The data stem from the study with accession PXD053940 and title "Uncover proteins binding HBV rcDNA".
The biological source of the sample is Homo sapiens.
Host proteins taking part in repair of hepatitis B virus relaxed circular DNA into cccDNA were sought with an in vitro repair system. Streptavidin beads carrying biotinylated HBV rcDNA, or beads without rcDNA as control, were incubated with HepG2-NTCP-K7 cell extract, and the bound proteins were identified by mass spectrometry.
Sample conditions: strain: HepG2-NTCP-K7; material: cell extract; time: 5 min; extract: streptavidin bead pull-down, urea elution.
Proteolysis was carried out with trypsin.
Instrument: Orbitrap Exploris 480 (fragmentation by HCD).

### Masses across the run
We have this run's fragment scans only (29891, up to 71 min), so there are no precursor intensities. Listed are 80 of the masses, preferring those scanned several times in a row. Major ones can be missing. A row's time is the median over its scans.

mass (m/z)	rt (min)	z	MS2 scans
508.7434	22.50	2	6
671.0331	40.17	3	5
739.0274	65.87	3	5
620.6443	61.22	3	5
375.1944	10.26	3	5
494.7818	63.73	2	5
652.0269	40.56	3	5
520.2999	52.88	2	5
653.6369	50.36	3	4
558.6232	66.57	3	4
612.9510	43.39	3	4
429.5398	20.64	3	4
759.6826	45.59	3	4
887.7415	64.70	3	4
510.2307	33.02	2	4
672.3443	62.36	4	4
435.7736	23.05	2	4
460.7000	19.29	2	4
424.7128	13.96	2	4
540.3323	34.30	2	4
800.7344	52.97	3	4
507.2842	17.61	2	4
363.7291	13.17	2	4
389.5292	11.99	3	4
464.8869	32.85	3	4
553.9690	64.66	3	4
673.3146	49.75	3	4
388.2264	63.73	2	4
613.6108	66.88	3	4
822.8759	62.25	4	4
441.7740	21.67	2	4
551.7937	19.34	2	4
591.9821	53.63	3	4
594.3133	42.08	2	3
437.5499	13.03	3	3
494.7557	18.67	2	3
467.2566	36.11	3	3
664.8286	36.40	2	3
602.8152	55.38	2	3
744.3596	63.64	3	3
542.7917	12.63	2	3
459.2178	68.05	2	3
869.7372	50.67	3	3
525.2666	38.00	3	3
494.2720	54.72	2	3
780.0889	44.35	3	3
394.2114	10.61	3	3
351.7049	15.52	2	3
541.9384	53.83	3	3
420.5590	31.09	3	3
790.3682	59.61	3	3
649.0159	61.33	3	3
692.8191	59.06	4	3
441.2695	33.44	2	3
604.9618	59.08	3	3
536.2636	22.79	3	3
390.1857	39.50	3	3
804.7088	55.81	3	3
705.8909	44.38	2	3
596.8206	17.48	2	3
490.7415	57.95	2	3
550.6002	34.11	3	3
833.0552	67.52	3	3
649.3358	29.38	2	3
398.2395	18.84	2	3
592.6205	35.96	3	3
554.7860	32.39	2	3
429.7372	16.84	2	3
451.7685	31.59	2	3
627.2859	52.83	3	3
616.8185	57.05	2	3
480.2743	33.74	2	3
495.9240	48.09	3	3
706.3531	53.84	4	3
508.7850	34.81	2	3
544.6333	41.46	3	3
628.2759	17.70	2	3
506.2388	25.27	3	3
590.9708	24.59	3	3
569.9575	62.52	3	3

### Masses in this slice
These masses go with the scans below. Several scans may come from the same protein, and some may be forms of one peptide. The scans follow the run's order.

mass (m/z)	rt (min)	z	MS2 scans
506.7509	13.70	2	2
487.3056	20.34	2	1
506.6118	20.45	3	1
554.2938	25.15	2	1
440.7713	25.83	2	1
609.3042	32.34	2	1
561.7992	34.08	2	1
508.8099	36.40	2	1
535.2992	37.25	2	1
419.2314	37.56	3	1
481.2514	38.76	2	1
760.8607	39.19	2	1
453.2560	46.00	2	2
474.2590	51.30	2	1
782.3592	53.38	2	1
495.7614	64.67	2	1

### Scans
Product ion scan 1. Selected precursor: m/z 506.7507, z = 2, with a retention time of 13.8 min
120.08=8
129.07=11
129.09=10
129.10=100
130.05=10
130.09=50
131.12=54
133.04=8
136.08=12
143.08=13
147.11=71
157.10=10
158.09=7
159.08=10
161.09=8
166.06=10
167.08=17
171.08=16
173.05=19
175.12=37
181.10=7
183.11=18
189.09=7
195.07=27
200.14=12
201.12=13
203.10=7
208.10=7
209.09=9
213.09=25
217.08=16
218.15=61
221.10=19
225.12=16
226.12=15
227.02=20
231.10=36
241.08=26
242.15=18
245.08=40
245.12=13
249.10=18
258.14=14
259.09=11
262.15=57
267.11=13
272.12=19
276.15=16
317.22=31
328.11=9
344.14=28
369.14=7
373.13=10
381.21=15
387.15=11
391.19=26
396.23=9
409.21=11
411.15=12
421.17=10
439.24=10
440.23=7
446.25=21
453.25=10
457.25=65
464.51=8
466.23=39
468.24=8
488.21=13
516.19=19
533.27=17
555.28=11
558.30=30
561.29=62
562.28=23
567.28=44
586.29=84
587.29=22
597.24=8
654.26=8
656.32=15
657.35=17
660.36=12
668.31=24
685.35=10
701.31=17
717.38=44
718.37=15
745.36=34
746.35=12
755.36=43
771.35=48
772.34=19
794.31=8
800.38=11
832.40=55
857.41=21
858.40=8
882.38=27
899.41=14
Ion assignments:
ion	m/z
y1 +K	147.11
y2 +A	218.15
y3 +Y	381.21
y4 +S	468.24
y5 +S	555.28
y6 +T	656.32
y7 +D	771.35
y8 +Q	899.41
b2 +LQ	242.15
y1-H2O	129.10
y1-NH3	130.09
y2-H2O	200.14
y2-NH3	201.12
y8-NH3	882.38
b2-NH3	225.12
Y immonium	136.08
Putative peptide: LQDTSSYAK [confident, 99%]
Protein: Desmoplakin (DSP, P15924)
Looks chimeric with: RKGDEVDGVDEVAK [z=3] - y3 317.22, b4 457.25, y5 561.29, b5 586.29, y6 660.36, y7 717.38, y8 832.40, b8 857.41

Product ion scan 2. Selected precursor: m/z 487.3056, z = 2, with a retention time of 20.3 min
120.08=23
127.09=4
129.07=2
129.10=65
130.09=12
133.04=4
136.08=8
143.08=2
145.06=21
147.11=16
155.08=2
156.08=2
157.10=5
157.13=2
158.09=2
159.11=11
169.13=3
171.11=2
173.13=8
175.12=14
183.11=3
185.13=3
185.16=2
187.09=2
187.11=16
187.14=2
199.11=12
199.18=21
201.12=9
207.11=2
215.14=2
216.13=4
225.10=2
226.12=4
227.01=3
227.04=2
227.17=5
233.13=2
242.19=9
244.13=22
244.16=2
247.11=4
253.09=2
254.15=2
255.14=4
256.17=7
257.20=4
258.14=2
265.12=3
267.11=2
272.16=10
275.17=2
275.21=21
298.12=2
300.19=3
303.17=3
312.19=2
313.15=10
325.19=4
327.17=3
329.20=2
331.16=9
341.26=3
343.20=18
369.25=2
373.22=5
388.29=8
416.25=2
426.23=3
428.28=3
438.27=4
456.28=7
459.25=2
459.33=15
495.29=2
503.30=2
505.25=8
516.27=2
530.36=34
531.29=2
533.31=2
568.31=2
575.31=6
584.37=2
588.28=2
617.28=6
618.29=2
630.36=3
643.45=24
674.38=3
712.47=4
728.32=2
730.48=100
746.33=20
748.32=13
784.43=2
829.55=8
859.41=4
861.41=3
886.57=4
Ion assignments:
ion	m/z
y1 +K	147.11
y2 +K	275.21
y3 +L	388.29
y4 +A	459.33
y5 +A	530.36
y6 +L	643.45
y7 +S	730.48
y8 +V	829.55
y9 +G	886.57
b2 +SG	145.06
b3 +V	244.13
b4 +S	331.16
y1-H2O	129.10
y1-NH3	130.09
y2-H2O	257.20
y7-H2O	712.47
b3-H2O	226.12
b4-H2O	313.15
b5-H2O	426.23
b7-H2O	568.31
a3	216.13
int. AA	143.08
int. GV	157.10
int. LA-CO	157.13
int. VS-CO	159.11
int. SL-CO	173.13
int. SL-H2O	183.11
int. LA	185.13
int. VS	187.11
int. SL	201.12
int. LK	242.19
int. LAA	256.17
int. VSL	300.19
int. SLAA	343.20
int. LAAL	369.25
Putative peptide: SGVSLAALKK [confident, 99%]
Protein: Histone H1.4 (H1-4, P10412) (or a close relative)

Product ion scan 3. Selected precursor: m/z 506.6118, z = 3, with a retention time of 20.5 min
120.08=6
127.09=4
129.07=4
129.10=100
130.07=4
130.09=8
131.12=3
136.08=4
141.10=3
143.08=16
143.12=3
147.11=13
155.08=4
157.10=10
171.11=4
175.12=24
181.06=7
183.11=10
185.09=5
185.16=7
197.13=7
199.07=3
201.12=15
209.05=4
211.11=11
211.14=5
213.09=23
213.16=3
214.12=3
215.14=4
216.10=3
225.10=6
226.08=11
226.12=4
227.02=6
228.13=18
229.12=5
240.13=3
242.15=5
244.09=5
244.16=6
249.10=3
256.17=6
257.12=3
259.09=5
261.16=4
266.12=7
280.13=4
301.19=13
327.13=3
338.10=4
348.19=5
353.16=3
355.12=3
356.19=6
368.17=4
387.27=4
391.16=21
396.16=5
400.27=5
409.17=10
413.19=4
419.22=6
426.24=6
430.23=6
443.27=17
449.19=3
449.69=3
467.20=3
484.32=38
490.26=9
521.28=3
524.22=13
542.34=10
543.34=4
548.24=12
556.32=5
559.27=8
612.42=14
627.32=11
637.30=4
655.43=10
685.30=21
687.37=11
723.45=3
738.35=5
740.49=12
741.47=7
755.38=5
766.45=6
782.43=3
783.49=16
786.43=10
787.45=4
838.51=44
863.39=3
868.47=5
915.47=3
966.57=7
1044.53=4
Ion assignments:
ion	m/z
y1 +R	175.12
y3 +LV	387.27
y4 +P	484.32
y5 +K	612.42
y6 +E	741.47
y7 +P	838.51
y8 +Q	966.57
b1 +[Carbamyl]-L	157.10
b2 +G	214.12
y6-H2O	723.45
a1	129.10
int. GNSH	396.16
int. NSHQ	467.20
Putative peptide: [Carbamyl]-LGNSHQPEKPLVR [fairly confident, 85%]; or none of these [doubtful, 15%]
Protein: Double-strand break repair protein MRE11 (MRE11, P49959)

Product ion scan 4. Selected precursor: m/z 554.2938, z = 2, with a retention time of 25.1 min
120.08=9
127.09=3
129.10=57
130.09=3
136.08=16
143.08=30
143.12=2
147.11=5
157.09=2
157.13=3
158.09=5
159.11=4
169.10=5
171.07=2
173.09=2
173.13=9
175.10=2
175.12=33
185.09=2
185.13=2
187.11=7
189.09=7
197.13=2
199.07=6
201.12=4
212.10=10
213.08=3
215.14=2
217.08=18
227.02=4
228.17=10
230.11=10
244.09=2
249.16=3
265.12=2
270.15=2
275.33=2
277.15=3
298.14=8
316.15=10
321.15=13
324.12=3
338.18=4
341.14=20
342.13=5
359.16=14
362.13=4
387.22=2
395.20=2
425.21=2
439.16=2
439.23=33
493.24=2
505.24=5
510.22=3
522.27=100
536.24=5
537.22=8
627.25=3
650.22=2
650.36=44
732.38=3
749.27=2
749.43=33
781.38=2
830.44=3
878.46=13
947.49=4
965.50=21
Ion assignments:
ion	m/z
y1 +R	175.12
y2 +Y	338.18
y3 +S	425.21
y4 +P	522.27
y5 +K	650.36
y6 +V	749.43
y7 +E	878.46
y8 +S	965.50
b1 +[Carbamyl]-V	143.08
b2 +S	230.11
b3 +E	359.16
y1-NH3	158.09
y2-NH3	321.15
y4-NH3	505.24
y8-H2O	947.49
b2-H2O	212.10
b3-H2O	341.14
int. PS-CO	157.09
int. PS	185.09
int. SE-CO	189.09
int. SE-H2O	199.07
int. SE	217.08
int. VK	228.17
int. SEV-H2O	298.14
int. SEV	316.15
Y immonium	136.08
Putative peptide: [Carbamyl]-VSEVKPSYR [fairly confident, 90%]
Protein: Transcriptional regulator protein Pur-beta (PURB, Q96QR8)

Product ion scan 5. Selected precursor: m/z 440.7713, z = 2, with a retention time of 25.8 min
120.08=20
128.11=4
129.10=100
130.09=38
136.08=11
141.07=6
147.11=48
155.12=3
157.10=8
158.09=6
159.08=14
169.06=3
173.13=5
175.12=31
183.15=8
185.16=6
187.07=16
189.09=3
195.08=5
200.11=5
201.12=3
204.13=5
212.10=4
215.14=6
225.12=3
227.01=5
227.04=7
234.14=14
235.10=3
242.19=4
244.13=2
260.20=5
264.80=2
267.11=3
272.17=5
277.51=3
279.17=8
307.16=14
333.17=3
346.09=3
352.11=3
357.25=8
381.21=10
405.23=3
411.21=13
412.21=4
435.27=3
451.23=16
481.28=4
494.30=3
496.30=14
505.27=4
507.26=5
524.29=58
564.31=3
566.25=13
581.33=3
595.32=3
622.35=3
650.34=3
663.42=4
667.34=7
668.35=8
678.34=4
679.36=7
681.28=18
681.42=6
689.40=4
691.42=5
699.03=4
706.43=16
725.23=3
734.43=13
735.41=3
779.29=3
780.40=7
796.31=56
Ion assignments:
ion	m/z
y1 +K	147.11
y2 +L	260.20
y3 +P	357.25
b1 +[Carbamyl]-R	200.11
b3 +PN	411.21
b4 +L	524.29
b6 +PL	734.43
y1-H2O	129.10
y1-NH3	130.09
y2-H2O	242.19
b4-NH3	507.26
a4	496.30
Putative peptide: [Carbamyl]-RPNLPLK [fairly confident, 85%]; or none of these [doubtful, 15%]
Protein: Metastasis-associated protein MTA2 (MTA2, O94776)

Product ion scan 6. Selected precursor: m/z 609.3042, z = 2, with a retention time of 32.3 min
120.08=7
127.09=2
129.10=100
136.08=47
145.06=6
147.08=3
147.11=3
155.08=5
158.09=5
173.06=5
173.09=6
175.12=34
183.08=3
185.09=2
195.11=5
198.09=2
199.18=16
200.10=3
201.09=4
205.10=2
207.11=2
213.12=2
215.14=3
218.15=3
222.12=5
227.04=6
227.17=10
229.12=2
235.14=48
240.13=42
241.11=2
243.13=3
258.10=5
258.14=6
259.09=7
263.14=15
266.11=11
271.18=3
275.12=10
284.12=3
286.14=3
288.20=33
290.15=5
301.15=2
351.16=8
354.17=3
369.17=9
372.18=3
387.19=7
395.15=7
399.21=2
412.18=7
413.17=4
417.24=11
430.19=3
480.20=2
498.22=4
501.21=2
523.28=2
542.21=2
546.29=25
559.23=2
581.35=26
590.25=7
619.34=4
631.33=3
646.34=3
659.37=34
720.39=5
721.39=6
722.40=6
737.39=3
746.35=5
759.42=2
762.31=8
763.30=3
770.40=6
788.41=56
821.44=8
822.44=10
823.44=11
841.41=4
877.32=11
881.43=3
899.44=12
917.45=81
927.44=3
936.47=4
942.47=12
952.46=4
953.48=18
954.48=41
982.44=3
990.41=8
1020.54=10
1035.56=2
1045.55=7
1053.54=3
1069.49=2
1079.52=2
Ion assignments:
ion	m/z
y1 +R	175.12
y2 +I	288.20
y3 +E	417.24
y4 +E	546.29
y5 +L	659.37
y6 +E	788.41
y7 +E	917.45
y8 +K	1045.55
y8^2	523.28
b1 +[Carbamyl]-E	173.06
b2 +K	301.15
b3 +E	430.19
b4 +E	559.23
y1-NH3	158.09
y2-NH3	271.18
y6-H2O	770.40
y7-H2O	899.44
b2-NH3	284.12
b3-H2O	412.18
b3-NH3	413.17
b4-NH3	542.21
a1	145.06
int. EEL-H2O	354.17
int. KEE-H2O	369.17
int. EEL	372.18
int. KEE	387.19
Putative peptide: [Carbamyl]-EKEELEEIR [fairly confident, 85%]; or none of these [doubtful, 15%]
Protein: RNA-binding protein 25 (RBM25, P49756)

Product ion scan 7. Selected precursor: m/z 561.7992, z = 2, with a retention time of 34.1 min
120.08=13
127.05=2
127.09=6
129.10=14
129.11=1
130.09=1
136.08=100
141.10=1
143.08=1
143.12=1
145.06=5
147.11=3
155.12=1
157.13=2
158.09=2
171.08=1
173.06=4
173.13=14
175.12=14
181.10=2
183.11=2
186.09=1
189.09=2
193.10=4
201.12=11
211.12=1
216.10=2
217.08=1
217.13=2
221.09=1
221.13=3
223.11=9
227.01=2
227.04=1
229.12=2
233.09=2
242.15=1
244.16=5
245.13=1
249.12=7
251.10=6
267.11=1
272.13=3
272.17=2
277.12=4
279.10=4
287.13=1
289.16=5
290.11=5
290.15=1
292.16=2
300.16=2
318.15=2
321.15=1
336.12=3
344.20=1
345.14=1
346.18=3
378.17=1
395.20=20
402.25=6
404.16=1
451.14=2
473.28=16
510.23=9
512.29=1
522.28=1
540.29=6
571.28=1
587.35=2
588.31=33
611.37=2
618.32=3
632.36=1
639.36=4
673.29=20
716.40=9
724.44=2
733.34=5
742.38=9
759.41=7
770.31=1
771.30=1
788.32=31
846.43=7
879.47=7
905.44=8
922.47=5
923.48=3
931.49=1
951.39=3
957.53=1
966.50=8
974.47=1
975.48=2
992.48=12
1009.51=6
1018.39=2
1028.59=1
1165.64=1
Ion assignments:
ion	m/z
y1 +R	175.12
y2 +N	289.16
y3 +I	402.25
y4 +A	473.28
y5 +D	588.31
y6 +K[Carbamyl]	759.41
y7 +Y	922.47
y8 +S	1009.51
b2 +IS	201.12
y1-NH3	158.09
y2-NH3	272.13
y5-NH3	571.28
y6-NH3	742.38
y7-NH3	905.44
y8-NH3	992.48
b2-H2O	183.11
b3-H2O	346.18
a2	173.13
int. SY-CO	223.11
int. SY-H2O	233.09
int. SY	251.10
int. K[Carbamyl]D	287.13
R immonium	129.11
Y immonium	136.08
Putative peptide: ISYK[Carbamyl]DAINR [fairly confident, 90%]
Protein: Desmoplakin (DSP, P15924)

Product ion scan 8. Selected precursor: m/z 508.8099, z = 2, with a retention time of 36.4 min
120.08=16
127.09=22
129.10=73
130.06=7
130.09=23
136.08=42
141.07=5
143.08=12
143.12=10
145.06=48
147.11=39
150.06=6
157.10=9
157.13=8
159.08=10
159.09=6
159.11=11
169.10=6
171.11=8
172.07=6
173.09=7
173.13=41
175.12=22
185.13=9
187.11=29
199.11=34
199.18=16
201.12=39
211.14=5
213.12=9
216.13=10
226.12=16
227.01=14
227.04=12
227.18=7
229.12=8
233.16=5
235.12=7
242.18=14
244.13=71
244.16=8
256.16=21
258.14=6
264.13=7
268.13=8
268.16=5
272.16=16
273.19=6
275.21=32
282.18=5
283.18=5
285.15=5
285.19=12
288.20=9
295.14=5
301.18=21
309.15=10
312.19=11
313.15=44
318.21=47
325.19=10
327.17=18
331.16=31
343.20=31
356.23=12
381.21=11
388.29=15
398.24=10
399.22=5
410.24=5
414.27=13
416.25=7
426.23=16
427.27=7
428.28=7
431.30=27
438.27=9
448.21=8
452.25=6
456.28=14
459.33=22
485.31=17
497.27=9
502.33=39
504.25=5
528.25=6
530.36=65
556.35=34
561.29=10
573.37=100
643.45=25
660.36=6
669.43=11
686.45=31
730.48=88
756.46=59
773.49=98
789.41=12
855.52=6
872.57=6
Against scan 2, the neutral mass is about 43.01 Da heavier. The peaks in common include scan 2's b2, b3, b4 and y1. Moved by the same mass: that scan's y2 to 318.21, y3 to 431.30, y4 to 502.33, y5 to 573.37, y6 to 686.45.
Ion assignments:
ion	m/z
y1 +K	147.11
y2 +K[Carbamyl]	318.21
y3 +L	431.30
y4 +A	502.33
y5 +A	573.37
y6 +L	686.45
y7 +S	773.49
b2 +SG	145.06
b3 +V	244.13
b4 +S	331.16
y1-H2O	129.10
y1-NH3	130.09
y2-NH3	301.18
y3-NH3	414.27
y4-NH3	485.31
y5-NH3	556.35
y6-NH3	669.43
y7-NH3	756.46
y8-NH3	855.52
y9-H2O^2	456.28
b3-H2O	226.12
b4-H2O	313.15
b5-H2O	426.23
b6-H2O	497.27
a3	216.13
int. AA	143.08
int. GV	157.10
int. LA-CO	157.13
int. VS-CO	159.11
int. VS-H2O	169.10
int. SL-CO	173.13
int. LA	185.13
int. VS	187.11
int. SL	201.12
int. LAA	256.16
int. SLA	272.16
int. LK[Carbamyl]	285.19
int. SLAA	343.20
int. ALK[Carbamyl]	356.23
int. AALK[Carbamyl]	427.27
Putative peptide: SGVSLAALK[Carbamyl]K [fairly confident, 90%]
Protein: Histone H1.4 (H1-4, P10412) (or a close relative)

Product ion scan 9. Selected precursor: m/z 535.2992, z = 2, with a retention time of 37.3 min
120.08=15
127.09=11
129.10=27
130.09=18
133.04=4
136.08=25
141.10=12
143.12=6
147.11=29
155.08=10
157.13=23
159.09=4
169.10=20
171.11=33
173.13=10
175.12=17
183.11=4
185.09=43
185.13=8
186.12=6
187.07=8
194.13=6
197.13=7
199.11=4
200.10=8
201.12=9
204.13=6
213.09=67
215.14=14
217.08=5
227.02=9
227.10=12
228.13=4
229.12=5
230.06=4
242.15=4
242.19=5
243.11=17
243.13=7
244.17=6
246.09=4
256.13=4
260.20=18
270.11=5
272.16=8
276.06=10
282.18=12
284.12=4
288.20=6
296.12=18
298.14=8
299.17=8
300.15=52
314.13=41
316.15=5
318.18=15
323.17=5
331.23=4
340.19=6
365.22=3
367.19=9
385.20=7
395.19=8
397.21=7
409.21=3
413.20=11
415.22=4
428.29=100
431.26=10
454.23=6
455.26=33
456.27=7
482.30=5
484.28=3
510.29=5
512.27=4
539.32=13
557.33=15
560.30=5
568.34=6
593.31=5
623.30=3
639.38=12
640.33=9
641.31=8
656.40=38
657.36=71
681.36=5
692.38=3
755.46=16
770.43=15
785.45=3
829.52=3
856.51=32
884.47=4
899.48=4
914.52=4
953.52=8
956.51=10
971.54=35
Ion assignments:
ion	m/z
y1 +K	147.11
y2 +G	204.13
y3 +N	318.18
y4 +I	431.26
y5 +E	560.30
y6 +P	657.36
y7 +L	770.43
y8 +E	899.48
y9 +G	956.51
b2 +LG	171.11
b3 +E	300.15
b5 +LP	510.29
y1-H2O	129.10
y1-NH3	130.09
y2-H2O	186.12
y6-NH3	640.33
a2	143.12
a3	272.16
int. ELP	340.19
int. GELP	397.21
int. PEIN	454.23
Putative peptide: LGELPEINGK [confident, 99%]
Protein: Alpha-globin transcription factor CP2 (TFCP2, Q12800)

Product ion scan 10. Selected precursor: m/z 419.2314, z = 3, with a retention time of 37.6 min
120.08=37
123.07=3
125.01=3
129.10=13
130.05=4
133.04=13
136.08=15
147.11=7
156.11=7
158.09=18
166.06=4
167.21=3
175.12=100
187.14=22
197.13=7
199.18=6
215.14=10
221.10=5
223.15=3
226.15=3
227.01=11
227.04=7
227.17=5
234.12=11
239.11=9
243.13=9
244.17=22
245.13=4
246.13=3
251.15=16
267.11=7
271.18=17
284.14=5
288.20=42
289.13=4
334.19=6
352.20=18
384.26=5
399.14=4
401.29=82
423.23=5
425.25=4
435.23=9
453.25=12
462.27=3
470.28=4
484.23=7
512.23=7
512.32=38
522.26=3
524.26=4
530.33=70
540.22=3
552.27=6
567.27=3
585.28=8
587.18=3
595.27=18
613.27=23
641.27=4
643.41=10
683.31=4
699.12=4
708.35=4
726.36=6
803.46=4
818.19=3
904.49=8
Ion assignments:
ion	m/z
y1 +R	175.12
y2 +L	288.20
y3 +L	401.29
y4 +E	530.33
y5 +L	643.41
y7 +TC[Carbamidomethyl]	904.49
b2 +TL	215.14
b3 +H	352.20
b4 +T	453.25
b5 +C[Carbamidomethyl]	613.27
b6 +L	726.36
y1-NH3	158.09
y2-NH3	271.18
y3-NH3	384.26
y4-H2O	512.32
b2-H2O	197.13
b3-H2O	334.19
b4-H2O	435.23
b5-H2O	595.27
b6-H2O	708.35
a2	187.14
a4	425.25
a5	585.28
int. LL-CO	199.18
int. HT-H2O	221.10
int. LH-CO	223.15
int. LL	227.17
int. HT	239.11
int. LE	243.13
int. LH	251.15
int. HTC[Carbamidomethyl]	399.14
int. LHTC[Carbamidomethyl]	512.23
C(cam) immonium	133.04
Putative peptide: TLHTC[Carbamidomethyl]LELLR [confident, 99%]
Protein: Double-strand break repair protein MRE11 (MRE11, P49959)

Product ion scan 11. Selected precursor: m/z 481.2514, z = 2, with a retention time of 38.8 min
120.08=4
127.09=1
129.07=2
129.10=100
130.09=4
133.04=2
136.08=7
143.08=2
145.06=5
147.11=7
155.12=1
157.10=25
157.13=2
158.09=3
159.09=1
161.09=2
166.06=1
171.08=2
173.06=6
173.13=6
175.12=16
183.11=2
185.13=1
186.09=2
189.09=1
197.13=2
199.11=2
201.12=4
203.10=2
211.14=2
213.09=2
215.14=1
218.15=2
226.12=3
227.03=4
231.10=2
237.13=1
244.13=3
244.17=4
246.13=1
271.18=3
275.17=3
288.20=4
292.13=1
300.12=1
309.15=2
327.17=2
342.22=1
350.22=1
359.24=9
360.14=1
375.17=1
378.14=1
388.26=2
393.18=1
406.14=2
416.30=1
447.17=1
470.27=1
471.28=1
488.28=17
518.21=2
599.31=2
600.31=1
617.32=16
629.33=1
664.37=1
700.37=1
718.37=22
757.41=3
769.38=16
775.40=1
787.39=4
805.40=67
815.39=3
Ion assignments:
ion	m/z
y1 +R	175.12
y2 +I	288.20
y3 +A	359.24
y4 +E	488.28
y5 +E	617.32
y6 +T	718.37
y7 +S	805.40
b1 +[Carbamyl]-I	157.10
b2 +S	244.13
y1-NH3	158.09
y2-NH3	271.18
y3-NH3	342.22
y4-H2O	470.27
y5-H2O	599.31
b2-H2O	226.12
b3-H2O	327.17
a1	129.10
int. AI-CO	157.13
int. ST-CO	161.09
int. ST-H2O	171.08
int. AI	185.13
int. ST	189.09
int. TE-CO	203.10
int. TE-H2O	213.09
int. TE	231.10
int. TEE	360.14
int. STEE	447.17
Putative peptide: [Carbamyl]-ISTEEAIR [fairly confident, 90%]
Protein: Desmoplakin (DSP, P15924)

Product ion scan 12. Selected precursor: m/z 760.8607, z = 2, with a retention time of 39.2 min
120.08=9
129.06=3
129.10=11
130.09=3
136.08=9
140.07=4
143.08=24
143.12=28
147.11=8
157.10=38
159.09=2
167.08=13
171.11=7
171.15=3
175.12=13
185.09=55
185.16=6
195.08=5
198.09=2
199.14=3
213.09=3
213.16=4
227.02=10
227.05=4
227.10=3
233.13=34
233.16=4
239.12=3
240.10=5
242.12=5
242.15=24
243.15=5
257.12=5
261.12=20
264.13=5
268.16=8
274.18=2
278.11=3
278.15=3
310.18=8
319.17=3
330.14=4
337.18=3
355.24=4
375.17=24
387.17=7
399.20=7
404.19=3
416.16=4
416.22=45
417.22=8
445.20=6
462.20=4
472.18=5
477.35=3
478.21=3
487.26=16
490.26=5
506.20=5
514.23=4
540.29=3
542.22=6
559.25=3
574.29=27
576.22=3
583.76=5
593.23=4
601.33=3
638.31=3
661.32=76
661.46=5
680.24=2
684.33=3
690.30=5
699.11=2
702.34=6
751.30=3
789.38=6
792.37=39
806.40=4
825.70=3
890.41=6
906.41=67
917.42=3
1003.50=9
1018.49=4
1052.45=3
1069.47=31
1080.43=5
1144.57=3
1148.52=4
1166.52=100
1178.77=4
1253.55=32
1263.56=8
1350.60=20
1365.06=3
Ion assignments:
ion	m/z
y1 +R	175.12
y3 +GS	319.17
y4 +P	416.22
y5 +A	487.26
y6 +S	574.29
y7 +S	661.32
y8 +M	792.37
y9 +N	906.41
y10 +Y	1069.47
y11 +P	1166.52
y11^2	583.76
y12 +S	1253.55
y13 +P	1350.60
b2 +GL	171.11
b3 +P	268.16
y4-NH3	399.20
y10-NH3	1052.45
y11-H2O	1148.52
b4-H2O	337.18
a2	143.12
int. PS-CO	157.10
int. PS-H2O	167.08
int. PS	185.09
int. PY-CO	233.13
int. PY	261.12
int. YN	278.11
int. PYN	375.17
int. PSPY	445.20
int. SPYN	462.20
int. PYNM	506.20
int. PSPYN	559.25
Y immonium	136.08
Putative peptide: GLPSPYNMSSAPGSR [confident, 99%]
Protein: Desmoplakin (DSP, P15924)

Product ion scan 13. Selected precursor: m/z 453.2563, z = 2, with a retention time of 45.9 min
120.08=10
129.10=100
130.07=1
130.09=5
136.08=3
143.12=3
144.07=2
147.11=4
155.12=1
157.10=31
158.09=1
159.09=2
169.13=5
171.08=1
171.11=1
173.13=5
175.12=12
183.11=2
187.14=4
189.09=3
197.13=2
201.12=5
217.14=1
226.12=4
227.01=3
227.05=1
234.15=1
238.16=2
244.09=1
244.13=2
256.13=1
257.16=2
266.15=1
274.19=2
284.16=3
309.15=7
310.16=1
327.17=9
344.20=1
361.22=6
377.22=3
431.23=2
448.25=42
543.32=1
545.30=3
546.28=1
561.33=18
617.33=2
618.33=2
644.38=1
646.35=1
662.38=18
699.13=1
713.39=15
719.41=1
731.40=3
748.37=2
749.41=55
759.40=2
Ion assignments:
ion	m/z
y1 +R	175.12
y2 +V	274.19
y3 +S	361.22
y4 +S	448.25
y5 +I	561.33
y6 +T	662.38
y7 +S	749.41
b1 +[Carbamyl]-I	157.10
b2 +S	244.13
y1-NH3	158.09
y2-NH3	257.16
y3-NH3	344.20
y4-NH3	431.23
y5-H2O	543.32
y6-H2O	644.38
b2-H2O	226.12
b3-H2O	327.17
a1	129.10
int. ST-H2O	171.08
int. IS-CO	173.13
int. IS-H2O	183.11
int. ST	189.09
int. IS	201.12
Putative peptide: [Carbamyl]-ISTISSVR [fairly confident, 90%]
Protein: Desmoplakin (DSP, P15924)

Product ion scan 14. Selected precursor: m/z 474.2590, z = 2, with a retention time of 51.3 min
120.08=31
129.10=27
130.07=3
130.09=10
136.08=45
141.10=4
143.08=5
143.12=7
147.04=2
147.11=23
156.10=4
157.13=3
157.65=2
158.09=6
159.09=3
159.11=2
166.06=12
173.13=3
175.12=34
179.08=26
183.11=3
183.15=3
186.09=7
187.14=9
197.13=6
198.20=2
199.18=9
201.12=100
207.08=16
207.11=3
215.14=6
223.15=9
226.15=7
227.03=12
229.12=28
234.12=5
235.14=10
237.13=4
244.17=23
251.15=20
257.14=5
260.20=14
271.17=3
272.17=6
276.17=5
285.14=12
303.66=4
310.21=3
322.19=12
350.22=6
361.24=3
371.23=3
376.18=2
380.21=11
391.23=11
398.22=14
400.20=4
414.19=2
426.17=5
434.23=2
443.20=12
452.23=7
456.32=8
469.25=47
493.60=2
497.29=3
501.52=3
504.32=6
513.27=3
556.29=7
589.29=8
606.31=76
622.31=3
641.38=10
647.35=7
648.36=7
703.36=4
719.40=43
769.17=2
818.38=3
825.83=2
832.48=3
Ion assignments:
ion	m/z
y1 +R	175.12
y2 +F	322.19
y3 +F	469.25
y4 +H	606.31
y4^2	303.66
y5 +I	719.40
y6 +I	832.48
b2 +DI	229.12
y1-NH3	158.09
y3-NH3	452.23
y4-NH3	589.29
a2	201.12
int. IH-CO	223.15
int. IH	251.15
int. HF-CO	257.14
int. HF	285.14
int. IHF	398.22
F immonium	120.08
Putative peptide: DIIHFFR [confident, 99%]
Protein: Double-strand break repair protein MRE11 (MRE11, P49959)

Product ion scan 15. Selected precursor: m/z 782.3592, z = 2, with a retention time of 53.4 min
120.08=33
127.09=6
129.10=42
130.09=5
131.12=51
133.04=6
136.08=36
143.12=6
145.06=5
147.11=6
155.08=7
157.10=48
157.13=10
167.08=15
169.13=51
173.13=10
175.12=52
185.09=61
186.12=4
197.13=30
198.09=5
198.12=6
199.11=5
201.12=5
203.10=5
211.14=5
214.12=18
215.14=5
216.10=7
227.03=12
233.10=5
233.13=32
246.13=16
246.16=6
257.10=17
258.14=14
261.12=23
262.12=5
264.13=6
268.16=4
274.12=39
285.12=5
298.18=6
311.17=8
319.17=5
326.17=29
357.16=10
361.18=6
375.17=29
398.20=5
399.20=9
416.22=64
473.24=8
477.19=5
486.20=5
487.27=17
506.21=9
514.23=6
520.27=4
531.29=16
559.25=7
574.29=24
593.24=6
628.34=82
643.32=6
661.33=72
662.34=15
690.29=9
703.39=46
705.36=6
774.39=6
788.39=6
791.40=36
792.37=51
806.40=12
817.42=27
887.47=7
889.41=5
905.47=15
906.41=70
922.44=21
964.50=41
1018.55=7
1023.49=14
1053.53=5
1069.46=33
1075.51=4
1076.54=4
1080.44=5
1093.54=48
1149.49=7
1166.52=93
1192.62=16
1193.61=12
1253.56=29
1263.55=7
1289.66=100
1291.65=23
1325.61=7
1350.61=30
Against scan 12, the neutral mass is about 43.00 Da heavier. The peaks in common include that scan's y6, y7, y8, y9, y10, y11, y12 and y13.
Ion assignments:
ion	m/z
y1 +R	175.12
y3 +GS	319.17
y4 +P	416.22
y5 +A	487.27
y6 +S	574.29
y7 +S	661.33
y8 +M	792.37
y9 +N	906.41
y10 +Y	1069.46
y11 +P	1166.52
y12 +S	1253.56
y13 +P	1350.61
b2 +[Carbamyl]-GL	214.12
b3 +P	311.17
b4 +S	398.20
y7-H2O	643.32
y11-NH3	1149.49
a2	186.12
int. LPS	298.18
int. PYN	375.17
int. PYNM	506.21
int. PSPYN	559.25
int. PYNMS	593.24
int. PSPYNM	690.29
Y immonium	136.08
Putative peptide: [Carbamyl]-GLPSPYNMSSAPGSR [fairly confident, 90%]
Protein: Desmoplakin (DSP, P15924)

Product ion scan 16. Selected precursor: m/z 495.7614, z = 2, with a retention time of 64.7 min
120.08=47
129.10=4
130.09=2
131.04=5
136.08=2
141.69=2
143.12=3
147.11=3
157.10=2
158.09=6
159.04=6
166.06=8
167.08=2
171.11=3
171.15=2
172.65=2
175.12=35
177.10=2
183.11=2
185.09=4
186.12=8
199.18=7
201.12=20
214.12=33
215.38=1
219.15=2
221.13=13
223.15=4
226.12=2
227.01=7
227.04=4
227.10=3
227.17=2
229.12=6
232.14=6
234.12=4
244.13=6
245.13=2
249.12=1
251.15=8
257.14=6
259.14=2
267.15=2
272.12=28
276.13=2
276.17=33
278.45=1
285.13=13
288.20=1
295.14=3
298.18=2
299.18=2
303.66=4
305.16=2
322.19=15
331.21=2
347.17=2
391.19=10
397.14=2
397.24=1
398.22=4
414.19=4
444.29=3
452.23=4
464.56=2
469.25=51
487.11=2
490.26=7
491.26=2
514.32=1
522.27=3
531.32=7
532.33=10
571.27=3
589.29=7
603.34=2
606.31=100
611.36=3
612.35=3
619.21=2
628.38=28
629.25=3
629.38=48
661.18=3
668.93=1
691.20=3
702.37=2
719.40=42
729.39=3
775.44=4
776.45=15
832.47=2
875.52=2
Compared with scan 14, the neutral mass is about 43.00 Da heavier. Recurring here: that scan's y1, y2, y3, y4, y4^2 and y5. Moved by the same mass: that scan's b2 to 272.12.
Ion assignments:
ion	m/z
y1 +R	175.12
y2 +F	322.19
y3 +F	469.25
y4 +H	606.31
y4^2	303.66
y5 +I	719.40
b1 +[Carbamyl]-D	159.04
b2 +I	272.12
y1-NH3	158.09
y2-NH3	305.16
y3-NH3	452.23
y4-NH3	589.29
y4-NH3^2	295.14
y5-NH3	702.37
a1	131.04
a2	244.13
int. II-CO	199.18
int. IH-CO	223.15
int. II	227.17
int. IH	251.15
int. HF-CO	257.14
int. HF	285.13
int. IHF	398.22
F immonium	120.08
Putative peptide: [Carbamyl]-DIIHFFR [fairly confident, 90%]
Protein: Double-strand break repair protein MRE11 (MRE11, P49959)

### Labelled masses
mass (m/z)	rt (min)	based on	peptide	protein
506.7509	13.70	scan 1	LQDTSSYAK	DSP
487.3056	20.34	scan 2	SGVSLAALKK	H1-4 (or a close relative)
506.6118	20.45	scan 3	[Carbamyl]-LGNSHQPEKPLVR	MRE11
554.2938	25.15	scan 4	[Carbamyl]-VSEVKPSYR	PURB
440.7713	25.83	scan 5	[Carbamyl]-RPNLPLK	MTA2
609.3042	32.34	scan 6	[Carbamyl]-EKEELEEIR	RBM25
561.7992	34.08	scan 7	ISYK[Carbamyl]DAINR	DSP
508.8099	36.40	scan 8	SGVSLAALK[Carbamyl]K	H1-4 (or a close relative)
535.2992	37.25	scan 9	LGELPEINGK	TFCP2
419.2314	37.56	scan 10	TLHTC[Carbamidomethyl]LELLR	MRE11
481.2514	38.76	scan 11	[Carbamyl]-ISTEEAIR	DSP
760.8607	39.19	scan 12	GLPSPYNMSSAPGSR	DSP
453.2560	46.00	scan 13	[Carbamyl]-ISTISSVR	DSP
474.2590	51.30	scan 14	DIIHFFR	MRE11
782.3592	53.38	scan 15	[Carbamyl]-GLPSPYNMSSAPGSR	DSP
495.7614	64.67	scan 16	[Carbamyl]-DIIHFFR	MRE11

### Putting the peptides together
- Scans 1, 7, 11, 12, 13 and 15: 5 peptides of Desmoplakin (DSP, P15924). These scans cover residues 2593-2600, 2745-2752, 2764-2772, 2783-2791 and 2812-2826 of its 2871 residues.
- Scans 3, 10, 14 and 16: 3 peptides of Double-strand break repair protein MRE11 (MRE11, P49959). These scans cover residues 71-80, 352-364 and 394-400 of its 708 residues.